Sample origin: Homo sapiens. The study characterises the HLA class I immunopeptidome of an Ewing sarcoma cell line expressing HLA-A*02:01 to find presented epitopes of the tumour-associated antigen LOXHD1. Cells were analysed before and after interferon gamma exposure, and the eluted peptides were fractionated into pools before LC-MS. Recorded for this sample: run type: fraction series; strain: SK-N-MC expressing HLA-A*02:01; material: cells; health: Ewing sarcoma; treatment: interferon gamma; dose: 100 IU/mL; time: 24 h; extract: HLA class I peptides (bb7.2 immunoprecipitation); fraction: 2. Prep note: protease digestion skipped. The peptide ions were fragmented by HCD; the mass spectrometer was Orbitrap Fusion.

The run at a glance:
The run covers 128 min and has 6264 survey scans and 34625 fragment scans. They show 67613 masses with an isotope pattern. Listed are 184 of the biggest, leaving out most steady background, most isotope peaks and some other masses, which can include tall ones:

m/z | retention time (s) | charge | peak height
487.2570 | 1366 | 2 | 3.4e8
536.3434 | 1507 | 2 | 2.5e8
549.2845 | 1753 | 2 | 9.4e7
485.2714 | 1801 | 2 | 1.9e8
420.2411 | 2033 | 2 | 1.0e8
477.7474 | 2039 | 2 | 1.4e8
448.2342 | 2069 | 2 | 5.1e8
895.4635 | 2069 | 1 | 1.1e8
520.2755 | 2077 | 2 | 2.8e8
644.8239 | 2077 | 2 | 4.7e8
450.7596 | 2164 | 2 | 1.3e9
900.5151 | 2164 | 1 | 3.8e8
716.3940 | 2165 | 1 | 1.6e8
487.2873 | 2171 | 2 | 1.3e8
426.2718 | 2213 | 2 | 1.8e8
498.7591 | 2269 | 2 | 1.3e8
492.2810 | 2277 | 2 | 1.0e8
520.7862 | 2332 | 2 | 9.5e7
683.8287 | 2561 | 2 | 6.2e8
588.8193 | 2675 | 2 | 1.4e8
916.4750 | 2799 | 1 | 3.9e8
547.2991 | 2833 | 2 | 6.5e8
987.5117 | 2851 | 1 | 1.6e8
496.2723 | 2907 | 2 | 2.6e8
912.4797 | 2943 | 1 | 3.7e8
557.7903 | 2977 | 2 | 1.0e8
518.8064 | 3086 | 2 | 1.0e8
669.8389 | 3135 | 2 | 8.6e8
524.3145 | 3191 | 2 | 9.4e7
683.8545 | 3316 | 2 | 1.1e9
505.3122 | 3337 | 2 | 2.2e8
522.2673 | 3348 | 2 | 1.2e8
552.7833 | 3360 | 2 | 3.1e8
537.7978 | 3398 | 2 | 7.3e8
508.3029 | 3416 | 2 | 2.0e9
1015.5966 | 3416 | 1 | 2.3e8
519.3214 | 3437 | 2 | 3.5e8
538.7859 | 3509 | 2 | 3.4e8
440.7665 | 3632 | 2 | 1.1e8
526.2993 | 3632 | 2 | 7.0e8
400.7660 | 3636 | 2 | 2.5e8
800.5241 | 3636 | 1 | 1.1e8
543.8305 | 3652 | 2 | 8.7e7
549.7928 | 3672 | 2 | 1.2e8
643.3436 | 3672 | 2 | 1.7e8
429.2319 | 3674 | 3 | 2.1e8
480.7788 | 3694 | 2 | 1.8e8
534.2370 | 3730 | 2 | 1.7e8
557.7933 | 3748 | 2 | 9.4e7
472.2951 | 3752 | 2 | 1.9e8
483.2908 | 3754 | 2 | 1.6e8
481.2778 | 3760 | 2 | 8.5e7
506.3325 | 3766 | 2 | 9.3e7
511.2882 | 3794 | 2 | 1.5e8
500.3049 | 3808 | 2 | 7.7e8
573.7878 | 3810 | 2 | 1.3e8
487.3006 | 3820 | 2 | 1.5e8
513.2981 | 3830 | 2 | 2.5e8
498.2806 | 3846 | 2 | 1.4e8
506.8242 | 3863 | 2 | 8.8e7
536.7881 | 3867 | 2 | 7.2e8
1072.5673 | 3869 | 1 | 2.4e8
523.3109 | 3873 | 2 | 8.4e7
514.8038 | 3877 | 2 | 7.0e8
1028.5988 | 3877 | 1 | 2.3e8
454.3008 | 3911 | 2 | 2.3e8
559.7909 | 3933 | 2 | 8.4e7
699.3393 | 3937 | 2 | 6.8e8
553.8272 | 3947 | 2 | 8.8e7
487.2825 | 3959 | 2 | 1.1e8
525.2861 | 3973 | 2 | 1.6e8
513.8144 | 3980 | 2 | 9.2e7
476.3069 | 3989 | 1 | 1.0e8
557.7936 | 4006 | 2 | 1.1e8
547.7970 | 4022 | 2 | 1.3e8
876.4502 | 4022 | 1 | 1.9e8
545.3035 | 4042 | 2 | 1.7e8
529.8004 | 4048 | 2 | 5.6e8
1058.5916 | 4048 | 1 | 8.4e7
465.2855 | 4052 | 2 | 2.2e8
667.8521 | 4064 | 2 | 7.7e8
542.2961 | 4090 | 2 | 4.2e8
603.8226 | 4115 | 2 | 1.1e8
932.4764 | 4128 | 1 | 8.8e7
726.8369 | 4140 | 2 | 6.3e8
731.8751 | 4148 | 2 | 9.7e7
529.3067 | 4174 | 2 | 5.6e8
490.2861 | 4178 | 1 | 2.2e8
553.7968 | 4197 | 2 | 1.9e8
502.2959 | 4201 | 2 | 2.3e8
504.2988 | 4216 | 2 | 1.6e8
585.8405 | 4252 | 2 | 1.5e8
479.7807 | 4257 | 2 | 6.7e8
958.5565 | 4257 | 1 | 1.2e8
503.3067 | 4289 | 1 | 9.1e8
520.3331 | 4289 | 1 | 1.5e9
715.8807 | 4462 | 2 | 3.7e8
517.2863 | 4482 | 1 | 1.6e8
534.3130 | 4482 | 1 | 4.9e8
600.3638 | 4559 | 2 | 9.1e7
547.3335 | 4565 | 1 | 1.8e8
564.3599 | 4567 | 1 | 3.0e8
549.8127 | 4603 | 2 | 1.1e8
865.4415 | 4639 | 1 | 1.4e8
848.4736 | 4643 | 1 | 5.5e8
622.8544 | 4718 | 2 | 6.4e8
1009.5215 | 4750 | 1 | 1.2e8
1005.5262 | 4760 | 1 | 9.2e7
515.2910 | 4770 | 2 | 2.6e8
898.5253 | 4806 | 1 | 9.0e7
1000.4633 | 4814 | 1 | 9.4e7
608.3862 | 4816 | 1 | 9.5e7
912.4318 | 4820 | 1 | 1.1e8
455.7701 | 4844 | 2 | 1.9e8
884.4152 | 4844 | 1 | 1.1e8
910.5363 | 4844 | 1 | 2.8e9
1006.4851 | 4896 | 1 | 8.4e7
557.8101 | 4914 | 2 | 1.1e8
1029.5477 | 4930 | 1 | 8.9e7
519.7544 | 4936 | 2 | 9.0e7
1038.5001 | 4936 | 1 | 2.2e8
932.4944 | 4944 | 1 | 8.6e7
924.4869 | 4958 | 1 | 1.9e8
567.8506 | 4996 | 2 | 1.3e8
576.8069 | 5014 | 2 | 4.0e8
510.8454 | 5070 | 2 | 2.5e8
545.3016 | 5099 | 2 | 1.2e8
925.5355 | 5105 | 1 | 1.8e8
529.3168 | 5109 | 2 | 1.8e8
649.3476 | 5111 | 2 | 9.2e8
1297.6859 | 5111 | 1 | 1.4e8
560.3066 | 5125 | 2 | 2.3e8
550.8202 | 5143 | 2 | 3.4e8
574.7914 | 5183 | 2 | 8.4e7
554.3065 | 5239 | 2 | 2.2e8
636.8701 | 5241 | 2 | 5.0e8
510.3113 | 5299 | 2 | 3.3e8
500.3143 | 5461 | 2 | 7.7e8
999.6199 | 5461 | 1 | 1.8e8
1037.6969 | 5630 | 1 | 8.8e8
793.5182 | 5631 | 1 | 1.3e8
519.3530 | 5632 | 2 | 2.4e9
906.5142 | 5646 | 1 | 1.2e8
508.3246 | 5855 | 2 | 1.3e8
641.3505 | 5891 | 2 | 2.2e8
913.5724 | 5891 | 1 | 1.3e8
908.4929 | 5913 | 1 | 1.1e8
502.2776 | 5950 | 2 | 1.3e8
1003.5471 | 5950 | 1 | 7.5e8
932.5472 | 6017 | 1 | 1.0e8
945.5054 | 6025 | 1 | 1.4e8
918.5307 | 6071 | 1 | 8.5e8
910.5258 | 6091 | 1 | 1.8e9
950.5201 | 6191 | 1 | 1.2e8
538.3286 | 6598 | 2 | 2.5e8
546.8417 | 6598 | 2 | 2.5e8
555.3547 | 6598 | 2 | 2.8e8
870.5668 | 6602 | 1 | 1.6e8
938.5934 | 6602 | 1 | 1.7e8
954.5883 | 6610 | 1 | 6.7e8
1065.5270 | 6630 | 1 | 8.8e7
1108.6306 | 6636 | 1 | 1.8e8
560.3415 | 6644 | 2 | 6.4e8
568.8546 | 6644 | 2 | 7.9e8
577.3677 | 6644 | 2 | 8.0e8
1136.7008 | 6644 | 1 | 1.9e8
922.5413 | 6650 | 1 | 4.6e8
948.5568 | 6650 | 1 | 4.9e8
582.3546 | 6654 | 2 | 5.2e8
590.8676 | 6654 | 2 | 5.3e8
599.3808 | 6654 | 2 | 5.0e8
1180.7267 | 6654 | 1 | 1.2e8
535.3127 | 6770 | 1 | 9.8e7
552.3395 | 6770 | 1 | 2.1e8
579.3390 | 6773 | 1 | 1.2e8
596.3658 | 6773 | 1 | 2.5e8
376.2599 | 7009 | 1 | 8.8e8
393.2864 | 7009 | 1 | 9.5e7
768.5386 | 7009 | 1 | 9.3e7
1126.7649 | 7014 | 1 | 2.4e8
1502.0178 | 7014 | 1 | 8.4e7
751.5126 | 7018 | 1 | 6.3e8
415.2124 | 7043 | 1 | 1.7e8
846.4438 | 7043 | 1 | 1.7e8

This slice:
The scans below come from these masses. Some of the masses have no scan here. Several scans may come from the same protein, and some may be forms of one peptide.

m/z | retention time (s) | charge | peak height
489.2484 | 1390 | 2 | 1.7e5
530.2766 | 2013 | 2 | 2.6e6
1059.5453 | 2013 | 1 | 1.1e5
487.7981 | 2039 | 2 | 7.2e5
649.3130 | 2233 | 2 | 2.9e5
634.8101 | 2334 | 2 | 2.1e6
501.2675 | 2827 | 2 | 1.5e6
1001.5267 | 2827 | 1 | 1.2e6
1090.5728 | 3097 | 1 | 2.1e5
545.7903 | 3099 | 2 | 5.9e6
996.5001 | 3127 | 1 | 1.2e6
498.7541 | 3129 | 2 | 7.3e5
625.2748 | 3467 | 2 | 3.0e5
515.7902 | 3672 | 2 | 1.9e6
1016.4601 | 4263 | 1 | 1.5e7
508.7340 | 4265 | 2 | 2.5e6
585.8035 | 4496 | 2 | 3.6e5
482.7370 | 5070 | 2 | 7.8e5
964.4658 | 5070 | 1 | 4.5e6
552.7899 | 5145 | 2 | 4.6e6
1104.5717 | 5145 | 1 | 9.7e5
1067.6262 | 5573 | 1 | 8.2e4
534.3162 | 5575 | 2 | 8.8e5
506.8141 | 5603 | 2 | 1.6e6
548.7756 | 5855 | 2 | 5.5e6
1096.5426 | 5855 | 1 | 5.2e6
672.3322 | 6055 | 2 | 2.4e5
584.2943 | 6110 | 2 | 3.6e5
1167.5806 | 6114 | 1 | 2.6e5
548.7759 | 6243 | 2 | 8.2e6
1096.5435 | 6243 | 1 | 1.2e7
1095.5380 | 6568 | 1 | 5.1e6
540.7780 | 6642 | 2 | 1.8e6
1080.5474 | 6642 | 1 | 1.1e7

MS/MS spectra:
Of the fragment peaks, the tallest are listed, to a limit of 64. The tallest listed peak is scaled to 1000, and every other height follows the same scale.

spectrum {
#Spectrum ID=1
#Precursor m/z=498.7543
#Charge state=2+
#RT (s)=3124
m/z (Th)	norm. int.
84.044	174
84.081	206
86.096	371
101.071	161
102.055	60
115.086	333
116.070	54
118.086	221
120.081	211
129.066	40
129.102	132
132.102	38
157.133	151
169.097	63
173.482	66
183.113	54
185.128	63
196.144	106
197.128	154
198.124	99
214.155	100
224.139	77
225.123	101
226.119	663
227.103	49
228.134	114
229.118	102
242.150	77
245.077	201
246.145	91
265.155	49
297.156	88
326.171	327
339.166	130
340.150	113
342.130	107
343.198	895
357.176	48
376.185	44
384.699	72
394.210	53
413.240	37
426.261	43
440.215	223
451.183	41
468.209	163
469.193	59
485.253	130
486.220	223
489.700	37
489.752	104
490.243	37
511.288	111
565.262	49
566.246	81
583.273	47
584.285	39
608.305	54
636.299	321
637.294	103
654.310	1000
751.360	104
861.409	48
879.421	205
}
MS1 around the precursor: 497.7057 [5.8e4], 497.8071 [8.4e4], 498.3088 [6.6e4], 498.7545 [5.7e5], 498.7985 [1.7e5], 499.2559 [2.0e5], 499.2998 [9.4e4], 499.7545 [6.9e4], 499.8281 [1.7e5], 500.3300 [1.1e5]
Top hit: QLDEPAPQV - 0.99
Explained peaks:
  84.044 imm(E-H2O)
  86.096 imm(L/I)
  101.071 a(1)+
  102.055 imm(E)
  118.086 y(1)+
  169.097 internal PA
  198.124 internal PQ-CO
  214.155 a(2)+
  224.139 b(2)-H2O+
  225.123 b(2)-NH3+
  226.119 internal PQ
  227.103 internal EP
  228.134 y(2)-H2O+
  229.118 y(2)-NH3+
  242.150 b(2)+
  245.077 internal DE
  246.145 y(2)+
  297.156 internal APQ
  326.171 y(3)-NH3+
  339.166 b(3)-H2O+
  340.150 b(3)-NH3+
  342.130 internal DEP
  343.198 y(3)+
  357.176 b(3)+
  394.210 internal PAPQ
  468.209 b(4)-H2O+
  469.193 b(4)-NH3+
  486.220 b(4)+
  489.752 precursor-H2O++
  490.243 precursor-NH3++
  511.288 y(5)+
  565.262 b(5)-H2O+
  566.246 b(5)-NH3+
  583.273 b(5)+
  636.299 b(6)-H2O+
  654.310 b(6)+
  751.360 b(7)+
  861.409 b(8)-H2O+
  879.421 b(8)+

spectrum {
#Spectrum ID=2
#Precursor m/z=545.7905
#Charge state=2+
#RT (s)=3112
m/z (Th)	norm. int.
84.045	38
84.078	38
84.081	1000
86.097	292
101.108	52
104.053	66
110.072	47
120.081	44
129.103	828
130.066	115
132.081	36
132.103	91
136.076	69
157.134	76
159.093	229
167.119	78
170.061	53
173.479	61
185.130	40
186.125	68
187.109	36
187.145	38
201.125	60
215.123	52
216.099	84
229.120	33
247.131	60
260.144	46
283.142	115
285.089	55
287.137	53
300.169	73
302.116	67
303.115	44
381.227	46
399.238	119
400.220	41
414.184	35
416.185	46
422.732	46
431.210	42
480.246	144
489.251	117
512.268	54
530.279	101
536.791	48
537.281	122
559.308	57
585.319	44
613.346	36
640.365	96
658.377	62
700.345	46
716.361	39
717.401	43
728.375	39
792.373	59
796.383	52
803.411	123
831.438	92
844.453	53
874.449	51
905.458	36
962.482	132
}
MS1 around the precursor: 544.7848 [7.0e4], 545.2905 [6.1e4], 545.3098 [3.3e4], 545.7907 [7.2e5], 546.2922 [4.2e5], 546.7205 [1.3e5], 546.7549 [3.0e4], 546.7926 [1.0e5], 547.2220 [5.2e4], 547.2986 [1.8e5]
Top hit: KMNGKVWDL - 0.99
Explained peaks:
  84.081 imm(K-NH3)
  86.097 imm(L/I)
  101.108 a(1)+
  104.053 imm(M)
  132.103 y(1)+
  159.093 imm(W)
  229.120 y(2)-H2O+
  247.131 y(2)+
  260.144 b(2)+
  300.169 internal NGK
  303.115 internal MNG
  399.238 internal NGKV
  414.184 b(4)-NH3+
  422.732 b(7)++
  431.210 b(4)+
  480.246 b(8)++
  536.791 precursor-H2O++
  537.281 precursor-NH3++
  559.308 b(5)+
  640.365 b(6)-H2O+
  658.377 b(6)+
  717.401 y(6)+
  831.438 y(7)+
  844.453 b(7)+
  962.482 y(8)+

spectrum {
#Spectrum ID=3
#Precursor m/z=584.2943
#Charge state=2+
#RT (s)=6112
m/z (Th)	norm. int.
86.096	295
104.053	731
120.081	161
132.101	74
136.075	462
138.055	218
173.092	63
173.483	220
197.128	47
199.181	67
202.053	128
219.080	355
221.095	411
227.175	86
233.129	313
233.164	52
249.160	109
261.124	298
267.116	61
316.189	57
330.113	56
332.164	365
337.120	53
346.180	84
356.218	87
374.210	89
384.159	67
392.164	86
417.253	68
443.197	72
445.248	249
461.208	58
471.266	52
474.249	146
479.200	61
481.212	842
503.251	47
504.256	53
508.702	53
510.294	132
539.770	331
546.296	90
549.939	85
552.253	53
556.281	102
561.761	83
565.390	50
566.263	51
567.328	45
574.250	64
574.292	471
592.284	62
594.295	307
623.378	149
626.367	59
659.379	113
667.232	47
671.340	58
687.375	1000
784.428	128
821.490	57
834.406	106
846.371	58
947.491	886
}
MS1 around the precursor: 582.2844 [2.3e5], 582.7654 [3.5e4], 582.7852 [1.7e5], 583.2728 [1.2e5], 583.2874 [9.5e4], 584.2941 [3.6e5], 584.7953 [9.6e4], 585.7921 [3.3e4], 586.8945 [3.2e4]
Top hit: AM(ox)LLEIPYMA - 0.99
Explained peaks:
  86.096 imm(L/I)
  104.053 imm(M)
  136.075 imm(Y)
  199.181 internal LL-CO
  219.080 b(2)+
  221.095 y(2)+
  227.175 internal LL
  233.129 internal PY-CO
  261.124 internal PY
  332.164 b(3)+
  356.218 internal LLE
  374.210 internal M(ox)LL
  384.159 y(3)+
  392.164 internal PYM
  417.253 a(4)+
  445.248 b(4)+
  481.212 y(4)+
  503.251 internal M(ox)LLE
  510.294 b(5)-CH4SO+
  546.296 a(5)+
  556.281 b(5)-H2O+
  574.292 b(5)+
  594.295 y(5)+
  623.378 b(6)-CH4SO+
  659.379 a(6)+
  687.375 b(6)+
  784.428 b(7)+
  947.491 b(8)+

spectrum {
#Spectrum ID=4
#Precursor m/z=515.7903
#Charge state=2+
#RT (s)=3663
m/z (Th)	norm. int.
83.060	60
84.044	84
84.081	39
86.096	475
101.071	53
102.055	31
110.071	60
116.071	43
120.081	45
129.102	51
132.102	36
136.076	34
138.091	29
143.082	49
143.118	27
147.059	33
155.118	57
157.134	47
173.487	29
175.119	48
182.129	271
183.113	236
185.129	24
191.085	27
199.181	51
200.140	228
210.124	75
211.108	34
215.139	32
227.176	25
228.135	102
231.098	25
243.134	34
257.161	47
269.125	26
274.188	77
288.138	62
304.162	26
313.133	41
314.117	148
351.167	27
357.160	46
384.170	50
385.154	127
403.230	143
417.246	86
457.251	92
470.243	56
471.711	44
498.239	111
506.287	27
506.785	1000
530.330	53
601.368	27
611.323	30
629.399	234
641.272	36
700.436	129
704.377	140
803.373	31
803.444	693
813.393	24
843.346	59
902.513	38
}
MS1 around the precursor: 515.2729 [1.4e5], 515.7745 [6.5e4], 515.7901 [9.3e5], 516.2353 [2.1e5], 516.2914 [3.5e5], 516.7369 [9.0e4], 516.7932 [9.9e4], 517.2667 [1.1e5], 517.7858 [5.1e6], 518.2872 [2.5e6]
Top hit: QVCAIIERV - 0.99
Explained peaks:
  84.044 imm(E-H2O)
  86.096 imm(L/I)
  101.071 a(1)+
  102.055 imm(E)
  157.134 internal AI-CO
  185.129 internal AI
  199.181 internal II-CO
  200.140 a(2)+
  210.124 b(2)-H2O+
  211.108 b(2)-NH3+
  215.139 internal IE-CO
  227.176 internal II
  228.135 b(2)+
  243.134 internal IE
  257.161 y(2)-NH3+
  274.188 y(2)+
  288.138 internal CAI
  313.133 b(3)-H2O+
  314.117 b(3)-NH3+
  384.170 b(4)-H2O+
  385.154 b(4)-NH3+
  403.230 y(3)+
  457.251 b(8)++
  498.239 b(5)-NH3+
  506.785 precursor-H2O++
  611.323 b(6)-NH3+
  629.399 y(5)+
  700.436 y(6)+
  803.444 y(7)+
  902.513 y(8)+

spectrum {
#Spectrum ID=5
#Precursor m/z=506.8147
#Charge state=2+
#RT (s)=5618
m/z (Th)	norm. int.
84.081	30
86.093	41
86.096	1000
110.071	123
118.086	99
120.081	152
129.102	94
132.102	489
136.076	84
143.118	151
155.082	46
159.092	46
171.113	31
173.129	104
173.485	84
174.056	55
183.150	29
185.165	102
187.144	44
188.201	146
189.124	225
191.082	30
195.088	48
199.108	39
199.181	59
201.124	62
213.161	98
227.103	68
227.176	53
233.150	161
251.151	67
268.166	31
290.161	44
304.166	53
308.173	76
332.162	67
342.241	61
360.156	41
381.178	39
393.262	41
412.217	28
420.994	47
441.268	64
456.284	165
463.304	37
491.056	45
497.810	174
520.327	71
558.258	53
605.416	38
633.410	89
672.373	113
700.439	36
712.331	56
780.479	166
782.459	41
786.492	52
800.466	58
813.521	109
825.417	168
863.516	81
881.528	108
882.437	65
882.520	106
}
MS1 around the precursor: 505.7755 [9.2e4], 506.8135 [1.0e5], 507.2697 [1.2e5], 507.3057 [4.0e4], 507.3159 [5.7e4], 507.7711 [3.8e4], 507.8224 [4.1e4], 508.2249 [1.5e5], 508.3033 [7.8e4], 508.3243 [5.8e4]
Top hit: unidentified

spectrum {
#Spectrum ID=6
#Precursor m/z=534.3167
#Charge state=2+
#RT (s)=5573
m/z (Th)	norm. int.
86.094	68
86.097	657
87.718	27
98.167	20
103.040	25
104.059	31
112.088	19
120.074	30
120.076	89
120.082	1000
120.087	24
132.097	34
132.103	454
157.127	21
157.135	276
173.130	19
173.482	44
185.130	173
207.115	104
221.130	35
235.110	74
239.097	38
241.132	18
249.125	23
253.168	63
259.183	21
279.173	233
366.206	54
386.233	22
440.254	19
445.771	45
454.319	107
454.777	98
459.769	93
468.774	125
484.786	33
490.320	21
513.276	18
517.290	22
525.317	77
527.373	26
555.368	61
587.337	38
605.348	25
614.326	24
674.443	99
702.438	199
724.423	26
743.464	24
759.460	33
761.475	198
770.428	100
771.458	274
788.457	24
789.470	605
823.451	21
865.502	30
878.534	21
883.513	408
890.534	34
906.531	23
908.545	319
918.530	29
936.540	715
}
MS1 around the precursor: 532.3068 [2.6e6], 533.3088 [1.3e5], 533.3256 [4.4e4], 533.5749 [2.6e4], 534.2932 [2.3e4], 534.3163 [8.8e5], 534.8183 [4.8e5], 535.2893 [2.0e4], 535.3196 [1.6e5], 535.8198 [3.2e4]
Top hit: ALLRTFSFL - 0.99
Explained peaks:
  86.097 imm(L/I)
  112.088 imm(R-NH3)
  120.082 imm(F)
  132.103 y(1)+
  157.135 a(2)+
  185.130 b(2)+
  207.115 internal FS-CO
  221.130 internal TF-CO
  235.110 internal FS
  249.125 internal TF
  279.173 y(2)+
  366.206 y(3)+
  386.233 b(7)-H2O++
  454.319 b(4)+
  459.769 b(8)-H2O++
  468.774 b(8)++
  513.276 y(4)+
  525.317 precursor-H2O++
  527.373 a(5)+
  555.368 b(5)+
  614.326 y(5)+
  674.443 a(6)+
  702.438 b(6)+
  761.475 a(7)+
  770.428 y(6)+
  771.458 b(7)-H2O+
  789.470 b(7)+
  865.502 y(7)-H2O+
  883.513 y(7)+
  908.545 a(8)+
  918.530 b(8)-H2O+
  936.540 b(8)+

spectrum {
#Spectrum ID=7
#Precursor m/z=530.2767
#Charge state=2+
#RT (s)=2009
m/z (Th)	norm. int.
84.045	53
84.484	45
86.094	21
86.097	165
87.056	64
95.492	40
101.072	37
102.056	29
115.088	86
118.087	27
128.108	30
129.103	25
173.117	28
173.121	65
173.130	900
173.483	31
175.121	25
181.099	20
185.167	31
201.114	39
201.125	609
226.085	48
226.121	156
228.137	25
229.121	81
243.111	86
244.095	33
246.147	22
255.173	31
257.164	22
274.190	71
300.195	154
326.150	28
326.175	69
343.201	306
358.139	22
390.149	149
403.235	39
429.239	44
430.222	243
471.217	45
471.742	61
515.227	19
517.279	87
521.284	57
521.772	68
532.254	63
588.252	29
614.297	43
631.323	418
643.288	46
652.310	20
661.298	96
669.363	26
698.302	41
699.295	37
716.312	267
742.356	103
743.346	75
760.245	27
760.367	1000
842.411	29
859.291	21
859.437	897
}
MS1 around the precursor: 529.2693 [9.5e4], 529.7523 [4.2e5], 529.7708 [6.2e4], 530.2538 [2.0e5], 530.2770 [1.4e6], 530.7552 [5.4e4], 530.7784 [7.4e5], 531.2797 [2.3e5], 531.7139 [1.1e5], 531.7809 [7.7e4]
Top hit: SLVENNERV - 0.99
Explained peaks:
  84.045 imm(E-H2O)
  86.097 imm(L/I)
  87.056 imm(N)
  102.056 imm(E)
  118.087 y(1)+
  173.130 a(2)+
  201.125 b(2)+
  226.085 internal EN-H2O
  229.121 internal VE
  244.095 internal EN
  257.164 y(2)-NH3+
  274.190 y(2)+
  300.195 b(3)+
  358.139 internal ENN
  403.235 y(3)+
  429.239 b(4)+
  430.222 y(7)++
  471.742 b(8)++
  517.279 y(4)+
  521.772 precursor-NH3++
  614.297 y(5)-NH3+
  631.323 y(5)+
  742.356 y(6)-H2O+
  743.346 y(6)-NH3+
  760.367 y(6)+
  842.411 y(7)-NH3+
  859.437 y(7)+
Likely also present: NQM(ox)PTQPQV, charge 2, m/z 529.75; its peaks: b(2)+ 243.111, y(2)+ 246.147, y(3)+ 343.201, b(3)+ 390.149, b(5)+ 588.252, y(6)+ 669.363, b(6)+ 716.312

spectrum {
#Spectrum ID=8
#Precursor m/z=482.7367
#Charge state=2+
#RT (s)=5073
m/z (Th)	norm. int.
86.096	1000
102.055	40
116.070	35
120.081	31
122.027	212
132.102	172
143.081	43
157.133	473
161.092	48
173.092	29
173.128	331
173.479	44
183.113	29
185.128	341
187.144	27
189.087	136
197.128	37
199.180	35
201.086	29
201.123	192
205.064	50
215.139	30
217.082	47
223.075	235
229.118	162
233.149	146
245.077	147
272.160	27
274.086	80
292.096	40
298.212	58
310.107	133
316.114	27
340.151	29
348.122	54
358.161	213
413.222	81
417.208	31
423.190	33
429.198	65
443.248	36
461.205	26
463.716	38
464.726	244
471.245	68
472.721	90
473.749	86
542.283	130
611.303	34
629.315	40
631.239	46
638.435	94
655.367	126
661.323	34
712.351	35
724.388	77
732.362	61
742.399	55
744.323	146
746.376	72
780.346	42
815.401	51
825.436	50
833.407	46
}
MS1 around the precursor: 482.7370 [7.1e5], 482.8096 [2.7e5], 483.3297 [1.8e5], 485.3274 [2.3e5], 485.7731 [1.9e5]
Top hit: ALLDEISTC - 0.95
Explained peaks:
  86.096 imm(L/I)
  102.055 imm(E)
  122.027 y(1)+
  157.133 a(2)+
  161.092 internal ST-CO
  185.128 b(2)+
  189.087 internal ST
  205.064 y(2)-H2O+
  217.082 internal DE-CO
  223.075 y(2)+
  229.118 internal LD
  245.077 internal DE
  292.096 y(3)-H2O+
  298.212 b(3)+
  310.107 y(3)+
  340.151 internal LDE-H2O
  358.161 internal LDE
  423.190 y(4)+
  471.245 internal LLDE
  542.283 b(5)+
  655.367 b(6)+
  724.388 b(7)-H2O+
  742.399 b(7)+
  780.346 y(7)+
  825.436 b(8)-H2O+
Likely also present: SLAEM(ox)IATL, charge 2, m/z 482.76; its peaks: y(1)+ 132.102, b(2)+ 201.123, y(2)+ 233.149, b(3)+ 272.160, b(6)+ 661.323, b(7)+ 732.362, b(8)+ 833.407

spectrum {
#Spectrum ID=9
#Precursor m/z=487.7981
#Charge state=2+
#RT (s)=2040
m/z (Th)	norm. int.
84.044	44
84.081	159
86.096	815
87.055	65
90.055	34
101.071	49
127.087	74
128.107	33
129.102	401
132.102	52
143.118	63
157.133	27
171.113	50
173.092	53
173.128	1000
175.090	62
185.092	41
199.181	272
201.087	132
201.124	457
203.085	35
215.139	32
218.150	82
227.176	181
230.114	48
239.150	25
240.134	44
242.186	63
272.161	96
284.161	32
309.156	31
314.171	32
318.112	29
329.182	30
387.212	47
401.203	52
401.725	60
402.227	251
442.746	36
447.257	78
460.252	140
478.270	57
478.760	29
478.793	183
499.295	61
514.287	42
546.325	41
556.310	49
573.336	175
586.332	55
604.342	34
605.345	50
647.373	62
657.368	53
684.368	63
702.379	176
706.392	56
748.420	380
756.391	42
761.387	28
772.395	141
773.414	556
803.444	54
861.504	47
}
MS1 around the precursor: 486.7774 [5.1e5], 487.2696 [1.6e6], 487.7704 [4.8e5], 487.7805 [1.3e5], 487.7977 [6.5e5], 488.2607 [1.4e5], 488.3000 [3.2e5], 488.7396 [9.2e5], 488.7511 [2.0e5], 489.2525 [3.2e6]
Top hit: ILTTVTQKA - 0.99
Explained peaks:
  84.044 imm(Q-NH3)
  84.081 imm(K-NH3)
  86.096 imm(L/I)
  90.055 y(1)+
  101.071 imm(Q)
  199.181 a(2)+
  201.124 y(2)-NH3+
  218.150 y(2)+
  227.176 b(2)+
  329.182 y(3)-NH3+
  447.257 y(4)+
  478.793 precursor-H2O++
  546.325 y(5)+
  647.373 y(6)+
  748.420 y(7)+
  861.504 y(8)+

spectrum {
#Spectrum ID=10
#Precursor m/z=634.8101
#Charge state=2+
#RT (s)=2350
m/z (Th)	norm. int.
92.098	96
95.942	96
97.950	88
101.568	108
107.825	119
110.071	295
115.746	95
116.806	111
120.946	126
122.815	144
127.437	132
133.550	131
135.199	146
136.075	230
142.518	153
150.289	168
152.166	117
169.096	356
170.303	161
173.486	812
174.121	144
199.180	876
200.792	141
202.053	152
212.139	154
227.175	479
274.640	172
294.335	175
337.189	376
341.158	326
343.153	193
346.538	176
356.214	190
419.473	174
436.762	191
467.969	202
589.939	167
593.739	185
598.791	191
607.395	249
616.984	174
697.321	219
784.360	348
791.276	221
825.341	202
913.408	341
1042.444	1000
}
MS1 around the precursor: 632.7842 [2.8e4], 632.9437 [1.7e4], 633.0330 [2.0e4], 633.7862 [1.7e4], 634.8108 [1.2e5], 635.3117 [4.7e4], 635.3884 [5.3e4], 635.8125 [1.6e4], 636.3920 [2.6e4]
Top hit: ILEESENLHNA - 0.99
Explained peaks:
  110.071 imm(H)
  199.180 a(2)+
  227.175 b(2)+
  341.158 y(3)+
  356.214 b(3)+
  697.321 y(6)+
  784.360 y(7)+
  913.408 y(8)+
  1042.444 y(9)+

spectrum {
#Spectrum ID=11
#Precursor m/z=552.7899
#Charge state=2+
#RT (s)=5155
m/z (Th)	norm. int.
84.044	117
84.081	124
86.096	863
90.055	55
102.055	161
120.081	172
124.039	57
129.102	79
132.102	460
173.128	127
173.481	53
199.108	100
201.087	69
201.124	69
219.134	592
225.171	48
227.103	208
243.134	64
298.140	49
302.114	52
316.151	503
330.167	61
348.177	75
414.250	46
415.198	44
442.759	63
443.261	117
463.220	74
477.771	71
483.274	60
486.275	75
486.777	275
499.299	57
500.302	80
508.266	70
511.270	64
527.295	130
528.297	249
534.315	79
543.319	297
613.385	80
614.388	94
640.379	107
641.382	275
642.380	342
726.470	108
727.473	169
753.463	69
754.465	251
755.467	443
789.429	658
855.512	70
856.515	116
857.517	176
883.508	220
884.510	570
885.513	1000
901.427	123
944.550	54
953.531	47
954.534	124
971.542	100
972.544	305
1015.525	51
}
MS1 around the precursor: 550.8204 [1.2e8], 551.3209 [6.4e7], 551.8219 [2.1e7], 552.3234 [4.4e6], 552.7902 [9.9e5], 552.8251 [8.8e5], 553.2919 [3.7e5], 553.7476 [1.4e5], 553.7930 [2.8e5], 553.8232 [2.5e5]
Top hit: KVWDLFPEA - 0.95
Explained peaks:
  84.044 imm(E-H2O)
  84.081 imm(K-NH3)
  86.096 imm(L/I)
  90.055 y(1)+
  102.055 imm(E)
  120.081 imm(F)
  201.087 y(2)-H2O+
  298.140 y(3)-H2O+
  316.151 y(3)+
  414.250 b(3)+
  415.198 internal WDL
  463.220 y(4)+
  508.266 b(8)++
  511.270 b(4)-H2O+
  789.429 b(6)+
  1015.525 b(8)+

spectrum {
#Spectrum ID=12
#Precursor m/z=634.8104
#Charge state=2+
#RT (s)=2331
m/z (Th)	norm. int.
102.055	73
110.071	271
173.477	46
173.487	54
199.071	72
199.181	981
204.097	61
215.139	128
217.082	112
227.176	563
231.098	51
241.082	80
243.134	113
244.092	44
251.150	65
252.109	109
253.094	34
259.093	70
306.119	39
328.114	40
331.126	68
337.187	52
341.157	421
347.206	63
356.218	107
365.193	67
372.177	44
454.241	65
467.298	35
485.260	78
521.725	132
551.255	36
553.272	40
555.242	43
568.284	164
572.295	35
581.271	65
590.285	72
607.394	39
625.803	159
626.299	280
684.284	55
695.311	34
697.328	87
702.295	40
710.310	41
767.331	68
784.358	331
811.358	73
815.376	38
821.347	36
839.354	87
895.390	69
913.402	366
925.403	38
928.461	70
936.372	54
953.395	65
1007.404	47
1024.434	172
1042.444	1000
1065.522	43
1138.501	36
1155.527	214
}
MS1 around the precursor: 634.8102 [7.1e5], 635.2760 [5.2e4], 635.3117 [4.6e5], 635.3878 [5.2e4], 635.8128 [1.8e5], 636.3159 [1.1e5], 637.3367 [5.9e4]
The same precursor as scan 10 and at about the same time. The peaks in common include scan 10's b(2)+, b(3)+, y(3)+, y(6)+, y(7)+, y(8)+ and y(9)+.
Top hit: ILEESENLHNA - 0.99
Explained peaks:
  102.055 imm(E)
  110.071 imm(H)
  199.071 internal ES-H2O
  199.181 a(2)+
  204.097 y(2)+
  215.139 internal LE-CO
  217.082 internal ES
  227.176 b(2)+
  231.098 internal EE-CO
  241.082 internal EE-H2O
  243.134 internal LE
  244.092 internal EN
  251.150 internal LH
  252.109 internal HN
  259.093 internal EE
  331.126 internal SEN
  341.157 y(3)+
  356.218 b(3)+
  365.193 internal NLH
  372.177 internal LEE
  454.241 y(4)+
  485.260 b(4)+
  521.725 y(9)++
  551.255 y(5)-NH3+
  568.284 y(5)+
  572.295 b(5)+
  590.285 b(10)++
  625.803 precursor-H2O++
  626.299 precursor-NH3++
  697.328 y(6)+
  767.331 y(7)-NH3+
  784.358 y(7)+
  815.376 b(7)+
  895.390 y(8)-H2O+
  913.402 y(8)+
  928.461 b(8)+
  1024.434 y(9)-H2O+
  1042.444 y(9)+
  1065.522 b(9)+
  1138.501 y(10)-NH3+
  1155.527 y(10)+

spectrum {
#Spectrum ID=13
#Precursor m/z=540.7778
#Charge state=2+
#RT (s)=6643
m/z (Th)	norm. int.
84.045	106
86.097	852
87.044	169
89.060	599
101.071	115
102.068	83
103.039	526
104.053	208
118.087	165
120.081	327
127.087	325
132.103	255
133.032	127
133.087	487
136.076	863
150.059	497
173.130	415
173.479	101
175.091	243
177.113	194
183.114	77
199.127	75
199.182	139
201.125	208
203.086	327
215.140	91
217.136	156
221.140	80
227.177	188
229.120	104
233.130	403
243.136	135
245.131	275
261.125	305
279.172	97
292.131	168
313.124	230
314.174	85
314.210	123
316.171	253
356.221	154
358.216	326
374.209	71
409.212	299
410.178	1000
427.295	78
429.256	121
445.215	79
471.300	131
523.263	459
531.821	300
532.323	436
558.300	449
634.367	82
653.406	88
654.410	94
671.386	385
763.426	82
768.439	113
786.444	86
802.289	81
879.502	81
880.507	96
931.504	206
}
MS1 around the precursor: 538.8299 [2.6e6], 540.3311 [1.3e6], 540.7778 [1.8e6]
Top hit: AMLLEIPYM - 0.99
Explained peaks:
  84.045 imm(E-H2O)
  86.097 imm(L/I)
  104.053 imm(M)
  136.076 imm(Y)
  150.059 y(1)+
  175.091 a(2)+
  199.182 internal LL-CO
  203.086 b(2)+
  215.140 internal LE-CO
  227.177 internal LL
  233.130 internal PY-CO
  243.136 internal LE
  261.125 internal PY
  313.124 y(2)+
  316.171 b(3)+
  356.221 internal LLE
  374.209 internal IPY
  410.178 y(3)+
  429.256 b(4)+
  523.263 y(4)+
  558.300 b(5)+
  671.386 b(6)+
  768.439 b(7)+
  931.504 b(8)+

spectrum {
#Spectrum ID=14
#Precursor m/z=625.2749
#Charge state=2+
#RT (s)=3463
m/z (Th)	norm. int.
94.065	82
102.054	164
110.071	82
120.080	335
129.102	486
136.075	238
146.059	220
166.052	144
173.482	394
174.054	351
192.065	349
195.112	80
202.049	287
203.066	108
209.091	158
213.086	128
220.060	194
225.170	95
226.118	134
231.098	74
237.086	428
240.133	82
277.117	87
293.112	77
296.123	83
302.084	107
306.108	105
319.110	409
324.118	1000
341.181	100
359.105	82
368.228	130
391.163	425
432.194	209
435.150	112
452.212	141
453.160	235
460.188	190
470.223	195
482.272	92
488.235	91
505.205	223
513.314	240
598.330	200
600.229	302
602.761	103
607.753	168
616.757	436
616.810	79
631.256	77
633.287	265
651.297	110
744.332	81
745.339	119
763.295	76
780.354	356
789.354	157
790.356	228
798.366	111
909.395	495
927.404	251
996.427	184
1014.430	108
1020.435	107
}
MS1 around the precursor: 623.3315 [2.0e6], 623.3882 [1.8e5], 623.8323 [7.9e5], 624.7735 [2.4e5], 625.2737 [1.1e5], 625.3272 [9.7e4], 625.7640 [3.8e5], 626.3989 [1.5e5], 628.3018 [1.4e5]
Top hit: unassigned

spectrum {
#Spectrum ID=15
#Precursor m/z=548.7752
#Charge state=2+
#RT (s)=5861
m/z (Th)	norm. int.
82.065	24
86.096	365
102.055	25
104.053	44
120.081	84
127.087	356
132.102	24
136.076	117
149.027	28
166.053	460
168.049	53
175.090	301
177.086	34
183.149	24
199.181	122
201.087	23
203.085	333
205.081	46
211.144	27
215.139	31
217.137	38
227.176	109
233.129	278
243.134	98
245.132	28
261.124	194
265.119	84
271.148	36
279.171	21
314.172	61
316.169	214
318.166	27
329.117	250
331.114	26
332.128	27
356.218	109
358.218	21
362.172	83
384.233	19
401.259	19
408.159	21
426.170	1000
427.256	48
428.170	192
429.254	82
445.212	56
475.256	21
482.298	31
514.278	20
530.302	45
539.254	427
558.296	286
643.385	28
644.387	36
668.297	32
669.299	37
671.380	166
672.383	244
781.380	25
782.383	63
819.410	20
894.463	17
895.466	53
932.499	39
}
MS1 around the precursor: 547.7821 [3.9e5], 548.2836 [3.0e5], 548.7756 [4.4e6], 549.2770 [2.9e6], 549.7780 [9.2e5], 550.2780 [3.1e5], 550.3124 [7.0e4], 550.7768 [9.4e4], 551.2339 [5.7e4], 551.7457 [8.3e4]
Against scan 13, the neutral mass is about 15.99 Da heavier. Shared peaks include that scan's b(2)+, b(3)+, b(4)+, b(5)+ and b(6)+. Moved by the same mass: that scan's y(1)+ to 166.053, y(2)+ to 329.117, y(3)+ to 426.170, y(4)+ to 539.254.
Top hit: AMLLEIPYM(ox) - 0.99
Explained peaks:
  86.096 imm(L/I)
  102.055 imm(E)
  104.053 imm(M)
  136.076 imm(Y)
  166.053 y(1)+
  175.090 a(2)+
  183.149 internal IP-CO
  199.181 internal LL-CO
  203.085 b(2)+
  211.144 internal IP
  215.139 internal LE-CO
  217.137 internal ML-CO
  227.176 internal LL
  233.129 internal PY-CO
  243.134 internal LE
  245.132 internal ML
  261.124 internal PY
  265.119 y(2)-CH4SO+
  316.169 b(3)+
  329.117 y(2)+
  356.218 internal LLE
  358.218 internal MLL
  362.172 y(3)-CH4SO+
  401.259 a(4)+
  408.159 y(3)-H2O+
  426.170 y(3)+
  429.254 b(4)+
  475.256 y(4)-CH4SO+
  530.302 a(5)+
  539.254 y(4)+
  558.296 b(5)+
  643.385 a(6)+
  668.297 y(5)+
  671.380 b(6)+
  781.380 y(6)+
  894.463 y(7)+

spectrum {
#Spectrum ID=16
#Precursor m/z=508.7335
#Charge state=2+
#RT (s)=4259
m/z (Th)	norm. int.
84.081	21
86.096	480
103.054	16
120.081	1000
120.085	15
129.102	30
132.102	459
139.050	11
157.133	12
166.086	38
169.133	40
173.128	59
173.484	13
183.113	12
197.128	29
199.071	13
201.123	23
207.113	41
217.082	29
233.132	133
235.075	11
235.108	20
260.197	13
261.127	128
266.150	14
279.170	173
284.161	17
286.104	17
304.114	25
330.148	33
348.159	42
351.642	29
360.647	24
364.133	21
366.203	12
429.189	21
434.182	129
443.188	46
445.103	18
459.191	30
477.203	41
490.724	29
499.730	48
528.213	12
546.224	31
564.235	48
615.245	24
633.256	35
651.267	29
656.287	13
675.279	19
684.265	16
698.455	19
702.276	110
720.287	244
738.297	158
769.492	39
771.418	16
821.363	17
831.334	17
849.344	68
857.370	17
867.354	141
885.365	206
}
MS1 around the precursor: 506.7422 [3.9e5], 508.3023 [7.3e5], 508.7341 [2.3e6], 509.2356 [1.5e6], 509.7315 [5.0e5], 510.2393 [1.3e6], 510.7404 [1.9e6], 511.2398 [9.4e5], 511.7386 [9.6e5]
Top hit: M(ox)LSESSSFL - 0.99
Explained peaks:
  86.096 imm(L/I)
  120.081 imm(F)
  132.102 y(1)+
  173.128 internal LS-CO
  183.113 internal LS-H2O
  197.128 b(2)-CH4SO+
  199.071 internal SE-H2O
  201.123 internal LS
  207.113 internal SF-CO
  217.082 internal SE
  233.132 a(2)+
  235.108 internal SF
  261.127 b(2)+
  279.170 y(2)+
  284.161 b(3)-CH4SO+
  286.104 internal SES-H2O
  304.114 internal SES
  330.148 b(3)-H2O+
  348.159 b(3)+
  366.203 y(3)+
  459.191 b(4)-H2O+
  477.203 b(4)+
  499.730 precursor-H2O++
  546.224 b(5)-H2O+
  564.235 b(5)+
  633.256 b(6)-H2O+
  651.267 b(6)+
  720.287 b(7)-H2O+
  738.297 b(7)+
  821.363 b(8)-CH4SO+
  857.370 a(8)+
  867.354 b(8)-H2O+
  885.365 b(8)+

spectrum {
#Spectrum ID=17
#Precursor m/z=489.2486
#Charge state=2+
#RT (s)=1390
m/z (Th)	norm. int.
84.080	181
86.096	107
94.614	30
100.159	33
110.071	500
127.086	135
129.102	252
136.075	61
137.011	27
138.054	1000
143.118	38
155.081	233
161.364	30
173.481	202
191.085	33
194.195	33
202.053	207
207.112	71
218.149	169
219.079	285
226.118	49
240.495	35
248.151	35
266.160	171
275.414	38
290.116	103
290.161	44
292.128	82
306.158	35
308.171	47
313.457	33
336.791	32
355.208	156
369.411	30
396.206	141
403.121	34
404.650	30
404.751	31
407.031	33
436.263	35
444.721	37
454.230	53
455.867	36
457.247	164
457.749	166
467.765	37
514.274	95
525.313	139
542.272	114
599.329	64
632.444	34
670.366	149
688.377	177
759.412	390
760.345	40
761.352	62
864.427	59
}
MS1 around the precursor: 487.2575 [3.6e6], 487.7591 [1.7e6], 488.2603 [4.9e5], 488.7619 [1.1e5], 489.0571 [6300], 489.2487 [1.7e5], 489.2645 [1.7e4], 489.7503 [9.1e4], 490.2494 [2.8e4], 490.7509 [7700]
Top hit: AM(ox)AYGLHKA - 0.99
Explained peaks:
  84.080 imm(K-NH3)
  86.096 imm(L/I)
  110.071 imm(H)
  136.075 imm(Y)
  155.081 b(2)-CH4SO+
  191.085 a(2)+
  218.149 y(2)+
  219.079 b(2)+
  226.118 b(3)-CH4SO+
  290.116 b(3)+
  292.128 internal AYG
  308.171 internal GLH
  355.208 y(3)+
  436.263 internal GLHK
  444.721 b(8)++
  457.247 precursor-CH4SO++
  457.749 precursor-CH4SO++ M+1
  525.313 y(5)+
  688.377 y(6)+
  759.412 y(7)+
  760.345 b(7)+

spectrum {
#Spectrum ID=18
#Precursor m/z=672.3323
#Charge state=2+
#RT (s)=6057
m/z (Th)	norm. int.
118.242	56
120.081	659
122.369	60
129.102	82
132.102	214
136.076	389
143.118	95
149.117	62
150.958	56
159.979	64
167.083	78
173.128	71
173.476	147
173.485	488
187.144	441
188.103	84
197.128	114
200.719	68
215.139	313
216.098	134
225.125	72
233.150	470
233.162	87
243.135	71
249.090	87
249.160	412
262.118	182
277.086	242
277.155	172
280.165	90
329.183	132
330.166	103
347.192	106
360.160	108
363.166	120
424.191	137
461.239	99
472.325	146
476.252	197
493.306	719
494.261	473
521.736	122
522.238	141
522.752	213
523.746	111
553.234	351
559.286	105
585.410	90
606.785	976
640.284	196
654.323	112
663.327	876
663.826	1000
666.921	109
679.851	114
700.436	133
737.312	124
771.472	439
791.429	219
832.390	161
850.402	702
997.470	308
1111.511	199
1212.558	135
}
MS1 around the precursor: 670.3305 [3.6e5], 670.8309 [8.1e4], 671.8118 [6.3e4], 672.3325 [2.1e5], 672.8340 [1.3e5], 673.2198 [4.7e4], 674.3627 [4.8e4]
Top hit: YIM(ox)EPSIFNTL - 0.99
Explained peaks:
  120.081 imm(F)
  132.102 y(1)+
  136.076 imm(Y)
  188.103 internal NT-CO
  215.139 y(2)-H2O+
  216.098 internal NT
  233.150 y(2)+
  249.090 internal M(ox)E-CO
  249.160 a(2)+
  262.118 internal FN
  277.086 internal M(ox)E
  277.155 b(2)+
  329.183 y(3)-H2O+
  330.166 y(3)-NH3+
  347.192 y(3)+
  363.166 internal FNT
  424.191 b(3)+
  476.252 y(4)-H2O+
  494.261 y(4)+
  553.234 b(4)+
  559.286 internal PSIFN
  663.327 precursor-H2O++
  663.826 precursor-H2O++ M+1
  737.312 b(6)+
  791.429 y(7)+
  832.390 b(7)-H2O+
  850.402 b(7)+
  997.470 b(8)+
  1111.511 b(9)+
  1212.558 b(10)+

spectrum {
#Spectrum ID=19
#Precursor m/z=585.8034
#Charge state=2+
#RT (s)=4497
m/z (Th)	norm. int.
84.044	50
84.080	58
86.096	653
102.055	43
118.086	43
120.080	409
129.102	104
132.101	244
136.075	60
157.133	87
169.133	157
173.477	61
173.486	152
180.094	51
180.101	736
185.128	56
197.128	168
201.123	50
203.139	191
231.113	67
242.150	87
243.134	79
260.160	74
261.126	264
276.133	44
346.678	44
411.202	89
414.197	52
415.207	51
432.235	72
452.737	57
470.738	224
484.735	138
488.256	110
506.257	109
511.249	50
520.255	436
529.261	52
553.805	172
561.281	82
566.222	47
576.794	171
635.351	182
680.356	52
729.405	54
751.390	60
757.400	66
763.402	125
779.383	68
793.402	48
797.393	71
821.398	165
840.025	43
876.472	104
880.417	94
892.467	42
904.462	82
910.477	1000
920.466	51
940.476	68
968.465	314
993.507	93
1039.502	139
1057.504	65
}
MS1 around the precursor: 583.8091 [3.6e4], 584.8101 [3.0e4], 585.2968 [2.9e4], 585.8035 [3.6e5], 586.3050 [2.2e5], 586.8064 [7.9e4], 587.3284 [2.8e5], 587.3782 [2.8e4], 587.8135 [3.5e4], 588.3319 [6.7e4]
Top hit: LM(ox)FQREFAL - 0.99
Explained peaks:
  84.044 imm(E-H2O)
  86.096 imm(L/I)
  102.055 imm(E)
  120.080 imm(F)
  132.101 y(1)+
  185.128 y(2)-H2O+
  197.128 b(2)-CH4SO+
  203.139 y(2)+
  261.126 b(2)+
  276.133 internal FQ
  346.678 b(5)++
  411.202 b(6)++
  432.235 internal FQR
  484.735 b(7)++
  511.249 b(8)-H2O++
  520.255 b(8)++
  529.261 y(8)++
  553.805 precursor-CH4SO++
  561.281 internal FQRE
  576.794 precursor-H2O++
  635.351 y(5)+
  757.400 b(6)-CH4SO+
  763.402 y(6)+
  793.402 a(6)+
  821.398 b(6)+
  892.467 y(7)-H2O+
  904.462 b(7)-CH4SO+
  910.477 y(7)+
  940.476 a(7)+
  968.465 b(7)+
  993.507 y(8)-CH4SO+
  1039.502 b(8)+
  1057.504 y(8)+

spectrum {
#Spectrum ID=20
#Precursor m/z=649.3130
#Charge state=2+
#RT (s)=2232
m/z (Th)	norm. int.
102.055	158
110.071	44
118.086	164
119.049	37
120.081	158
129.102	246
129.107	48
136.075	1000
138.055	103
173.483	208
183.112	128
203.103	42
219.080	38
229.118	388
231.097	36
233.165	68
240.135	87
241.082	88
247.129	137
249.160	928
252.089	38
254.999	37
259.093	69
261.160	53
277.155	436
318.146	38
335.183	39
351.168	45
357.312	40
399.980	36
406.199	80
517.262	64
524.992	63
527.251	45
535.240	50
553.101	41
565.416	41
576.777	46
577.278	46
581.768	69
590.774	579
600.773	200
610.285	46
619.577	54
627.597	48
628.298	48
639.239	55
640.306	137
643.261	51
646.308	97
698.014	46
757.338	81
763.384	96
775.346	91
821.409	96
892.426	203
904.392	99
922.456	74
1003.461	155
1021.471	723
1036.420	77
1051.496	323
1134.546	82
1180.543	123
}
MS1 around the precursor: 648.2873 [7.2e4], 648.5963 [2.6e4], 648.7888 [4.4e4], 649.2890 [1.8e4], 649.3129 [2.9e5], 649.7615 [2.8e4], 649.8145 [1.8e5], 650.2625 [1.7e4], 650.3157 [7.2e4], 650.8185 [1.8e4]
Top hit: YLEEKGTTEEV - 0.99
Explained peaks:
  102.055 imm(E)
  118.086 y(1)+
  136.075 imm(Y)
  203.103 internal TT
  229.118 y(2)-H2O+
  231.097 internal TE
  241.082 internal EE-H2O
  247.129 y(2)+
  249.160 a(2)+
  259.093 internal EE
  277.155 b(2)+
  406.199 b(3)+
  535.240 b(4)+
  581.768 b(10)-H2O++
  590.774 b(10)++
  640.306 precursor-H2O++
  646.308 b(5)-NH3+
  763.384 y(7)+
  821.409 b(7)+
  892.426 y(8)+
  922.456 b(8)+
  1003.461 y(9)-H2O+
  1021.471 y(9)+
  1051.496 b(9)+
  1134.546 y(10)+
  1180.543 b(10)+

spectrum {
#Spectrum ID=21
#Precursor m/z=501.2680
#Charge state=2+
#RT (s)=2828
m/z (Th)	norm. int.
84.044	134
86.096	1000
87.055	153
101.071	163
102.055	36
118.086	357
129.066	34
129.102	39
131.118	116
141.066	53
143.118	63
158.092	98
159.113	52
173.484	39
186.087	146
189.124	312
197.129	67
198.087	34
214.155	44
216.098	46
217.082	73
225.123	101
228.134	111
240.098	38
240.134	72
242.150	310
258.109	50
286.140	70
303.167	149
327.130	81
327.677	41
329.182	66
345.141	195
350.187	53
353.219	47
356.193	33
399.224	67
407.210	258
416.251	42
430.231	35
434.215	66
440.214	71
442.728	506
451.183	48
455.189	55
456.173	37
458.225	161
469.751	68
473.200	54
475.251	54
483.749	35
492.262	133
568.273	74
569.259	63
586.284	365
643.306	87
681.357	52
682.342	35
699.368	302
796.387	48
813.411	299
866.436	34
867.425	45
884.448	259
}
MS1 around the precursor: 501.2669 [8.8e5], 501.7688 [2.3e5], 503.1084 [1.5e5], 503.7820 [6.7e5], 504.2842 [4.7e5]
Top hit: IQSEQINAV - 0.98
Explained peaks:
  84.044 imm(E-H2O)
  86.096 imm(L/I)
  87.055 imm(N)
  101.071 imm(Q)
  102.055 imm(E)
  118.086 y(1)+
  158.092 internal NA-CO
  186.087 internal NA
  189.124 y(2)+
  198.087 internal QS-H2O
  214.155 a(2)+
  216.098 internal QS
  217.082 internal SE
  225.123 b(2)-NH3+
  228.134 internal IN
  240.098 internal EQ-H2O
  242.150 b(2)+
  258.109 internal EQ
  286.140 y(3)-NH3+
  303.167 y(3)+
  327.130 internal QSE-H2O
  329.182 b(3)+
  345.141 internal QSE
  356.193 internal QIN
  399.224 y(4)-NH3+
  416.251 y(4)+
  430.231 a(4)+
  440.214 b(4)-H2O+
  458.225 b(4)+
  473.200 internal QSEQ
  492.262 precursor-H2O++
  568.273 b(5)-H2O+
  569.259 b(5)-NH3+
  586.284 b(5)+
  681.357 b(6)-H2O+
  682.342 b(6)-NH3+
  699.368 b(6)+
  796.387 b(7)-NH3+
  813.411 b(7)+
  866.436 b(8)-H2O+
  867.425 b(8)-NH3+
  884.448 b(8)+

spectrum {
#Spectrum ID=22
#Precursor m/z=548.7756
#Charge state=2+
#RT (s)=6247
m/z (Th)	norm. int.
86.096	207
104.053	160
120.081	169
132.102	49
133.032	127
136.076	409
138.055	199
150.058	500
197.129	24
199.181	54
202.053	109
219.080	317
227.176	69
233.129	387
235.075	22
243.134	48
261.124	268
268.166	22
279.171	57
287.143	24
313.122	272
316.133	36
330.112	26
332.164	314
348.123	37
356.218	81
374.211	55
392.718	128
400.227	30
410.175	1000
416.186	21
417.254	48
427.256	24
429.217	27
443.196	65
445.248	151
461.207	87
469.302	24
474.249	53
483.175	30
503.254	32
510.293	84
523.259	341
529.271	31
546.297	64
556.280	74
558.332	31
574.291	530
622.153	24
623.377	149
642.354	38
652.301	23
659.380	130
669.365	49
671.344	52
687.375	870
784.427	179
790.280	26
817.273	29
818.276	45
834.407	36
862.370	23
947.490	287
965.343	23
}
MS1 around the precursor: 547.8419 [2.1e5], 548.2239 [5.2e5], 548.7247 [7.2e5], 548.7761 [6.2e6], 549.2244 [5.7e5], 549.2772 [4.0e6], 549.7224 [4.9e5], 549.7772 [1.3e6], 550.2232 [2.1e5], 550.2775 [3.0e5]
Against scan 13, this peptide measures about 16.00 Da heavier. Recurring here: scan 13's y(1)+, y(2)+, y(3)+ and y(4)+. Moved by the same mass: that scan's b(2)+ to 219.080, b(3)+ to 332.164, b(4)+ to 445.248, b(5)+ to 574.291, b(6)+ to 687.375.
Top hit: AM(ox)LLEIPYM - 0.99
Explained peaks:
  86.096 imm(L/I)
  104.053 imm(M)
  136.076 imm(Y)
  150.058 y(1)+
  199.181 internal LL-CO
  219.080 b(2)+
  227.176 internal LL
  233.129 internal PY-CO
  243.134 internal LE
  261.124 internal PY
  268.166 b(3)-CH4SO+
  313.122 y(2)+
  332.164 b(3)+
  356.218 internal LLE
  374.211 internal M(ox)LL
  410.175 y(3)+
  417.254 a(4)+
  445.248 b(4)+
  469.302 internal LLEI
  503.254 internal M(ox)LLE
  510.293 b(5)-CH4SO+
  523.259 y(4)+
  546.297 a(5)+
  556.280 b(5)-H2O+
  574.291 b(5)+
  623.377 b(6)-CH4SO+
  652.301 y(5)+
  659.380 a(6)+
  669.365 b(6)-H2O+
  687.375 b(6)+
  784.427 b(7)+
  947.490 b(8)+

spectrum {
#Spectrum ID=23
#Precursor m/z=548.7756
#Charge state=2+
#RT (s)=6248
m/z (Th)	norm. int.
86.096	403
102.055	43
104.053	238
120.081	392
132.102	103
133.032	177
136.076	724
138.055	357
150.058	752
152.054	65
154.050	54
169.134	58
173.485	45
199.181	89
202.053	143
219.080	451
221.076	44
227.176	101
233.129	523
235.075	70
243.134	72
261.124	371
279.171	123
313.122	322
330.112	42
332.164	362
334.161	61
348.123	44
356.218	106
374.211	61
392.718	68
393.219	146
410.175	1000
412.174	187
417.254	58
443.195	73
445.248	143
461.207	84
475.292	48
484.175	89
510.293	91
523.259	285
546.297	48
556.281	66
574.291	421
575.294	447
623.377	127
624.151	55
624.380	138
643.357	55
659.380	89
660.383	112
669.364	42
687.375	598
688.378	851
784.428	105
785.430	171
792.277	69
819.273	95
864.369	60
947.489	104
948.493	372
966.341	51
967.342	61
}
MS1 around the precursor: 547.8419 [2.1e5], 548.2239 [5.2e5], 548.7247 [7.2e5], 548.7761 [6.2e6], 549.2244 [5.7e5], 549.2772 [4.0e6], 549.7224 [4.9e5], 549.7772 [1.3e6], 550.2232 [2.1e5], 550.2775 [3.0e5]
Same precursor as scan 22 and at about the same time. Recurring here: that scan's b(5)+, b(6)+, b(7)+, b(8)+, y(1)+, y(2)+, y(3)+ and y(4)+.
Top hit: AM(ox)LLEIPYM - 0.99
Explained peaks:
  86.096 imm(L/I)
  102.055 imm(E)
  104.053 imm(M)
  136.076 imm(Y)
  150.058 y(1)+
  199.181 internal LL-CO
  219.080 b(2)+
  227.176 internal LL
  233.129 internal PY-CO
  243.134 internal LE
  261.124 internal PY
  313.122 y(2)+
  332.164 b(3)+
  356.218 internal LLE
  374.211 internal M(ox)LL
  410.175 y(3)+
  417.254 a(4)+
  445.248 b(4)+
  510.293 b(5)-CH4SO+
  523.259 y(4)+
  546.297 a(5)+
  556.281 b(5)-H2O+
  574.291 b(5)+
  623.377 b(6)-CH4SO+
  659.380 a(6)+
  669.364 b(6)-H2O+
  687.375 b(6)+
  784.428 b(7)+
  947.489 b(8)+

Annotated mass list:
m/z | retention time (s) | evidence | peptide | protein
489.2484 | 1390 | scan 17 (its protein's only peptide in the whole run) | AM(ox)AYGLHKA | HSPA13 (rests on one peptide)
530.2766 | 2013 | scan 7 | SLVENNERV | EIF3CL (or a close relative)
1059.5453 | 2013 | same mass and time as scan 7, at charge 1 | SLVENNERV | EIF3CL (or a close relative)
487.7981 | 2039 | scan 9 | ILTTVTQKA | SKIC3
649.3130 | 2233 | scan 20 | YLEEKGTTEEV | EIF3CL (or a close relative)
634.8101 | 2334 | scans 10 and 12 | ILEESENLHNA | EIF3CL (or a close relative)
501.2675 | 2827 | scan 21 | IQSEQINAV | SKIC3
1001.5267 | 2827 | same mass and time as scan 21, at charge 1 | IQSEQINAV | SKIC3
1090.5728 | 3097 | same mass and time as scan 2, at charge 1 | KMNGKVWDL | EIF3CL (or a close relative)
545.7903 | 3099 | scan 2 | KMNGKVWDL | EIF3CL (or a close relative)
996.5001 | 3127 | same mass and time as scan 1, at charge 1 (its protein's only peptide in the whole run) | QLDEPAPQV | ZKSCAN3 (or a close relative) (rests on one peptide)
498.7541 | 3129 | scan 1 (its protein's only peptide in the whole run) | QLDEPAPQV | ZKSCAN3 (or a close relative) (rests on one peptide)
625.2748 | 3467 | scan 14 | no label | -
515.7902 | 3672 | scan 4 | QVCAIIERV | EIF3CL (or a close relative)
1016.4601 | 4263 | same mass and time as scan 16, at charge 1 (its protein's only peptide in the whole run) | M(ox)LSESSSFL | C1GALT1C1 (rests on one peptide)
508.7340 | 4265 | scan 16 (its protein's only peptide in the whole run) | M(ox)LSESSSFL | C1GALT1C1 (rests on one peptide)
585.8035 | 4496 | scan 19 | LM(ox)FQREFAL | DIMT1
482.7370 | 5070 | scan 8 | ALLDEISTC | NELFCD
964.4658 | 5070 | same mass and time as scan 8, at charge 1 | ALLDEISTC | NELFCD
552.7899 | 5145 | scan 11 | KVWDLFPEA | EIF3CL (or a close relative)
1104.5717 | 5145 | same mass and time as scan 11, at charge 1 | KVWDLFPEA | EIF3CL (or a close relative)
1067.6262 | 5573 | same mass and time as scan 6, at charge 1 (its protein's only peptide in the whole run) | ALLRTFSFL | OAZ1 (rests on one peptide)
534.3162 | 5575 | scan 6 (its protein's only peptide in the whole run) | ALLRTFSFL | OAZ1 (rests on one peptide)
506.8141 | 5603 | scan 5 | no label | -
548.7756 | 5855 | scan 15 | AMLLEIPYM(ox) | EIF3CL (or a close relative)
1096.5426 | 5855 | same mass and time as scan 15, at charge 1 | AMLLEIPYM(ox) | EIF3CL (or a close relative)
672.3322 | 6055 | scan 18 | YIM(ox)EPSIFNTL | NELFCD
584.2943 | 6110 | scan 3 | AM(ox)LLEIPYMA | EIF3CL (or a close relative)
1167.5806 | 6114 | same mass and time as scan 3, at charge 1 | AM(ox)LLEIPYMA | EIF3CL (or a close relative)
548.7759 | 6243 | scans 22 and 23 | AM(ox)LLEIPYM | EIF3CL (or a close relative)
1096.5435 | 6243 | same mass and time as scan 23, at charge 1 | AM(ox)LLEIPYM | EIF3CL (or a close relative)
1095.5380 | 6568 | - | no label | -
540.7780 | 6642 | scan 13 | AMLLEIPYM | EIF3CL (or a close relative)
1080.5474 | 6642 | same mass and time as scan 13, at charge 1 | AMLLEIPYM | EIF3CL (or a close relative)

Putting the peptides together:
- Scans 2, 3, 4, 7, 10, 11, 12, 13, 15, 20, 22 and 23: 8 peptides of Eukaryotic translation initiation factor 3 subunit C-like protein (EIF3CL, B5ME19). These scans cover residues 425-435, 479-487, 490-500, 691-700, 761-773 and 866-874 of its 914 residues. Each could also come from a close relative.
- Scans 8 and 18: 2 peptides of Negative elongation factor C/D (NELFCD, Q8IXH7). These scans cover residues 56-66 and 453-461 of its 590 residues.
- Scans 9 and 21: 2 peptides of Superkiller complex protein 3 (SKIC3, Q6PGP7). These scans cover residues 550-558 and 854-862 of its 1564 residues.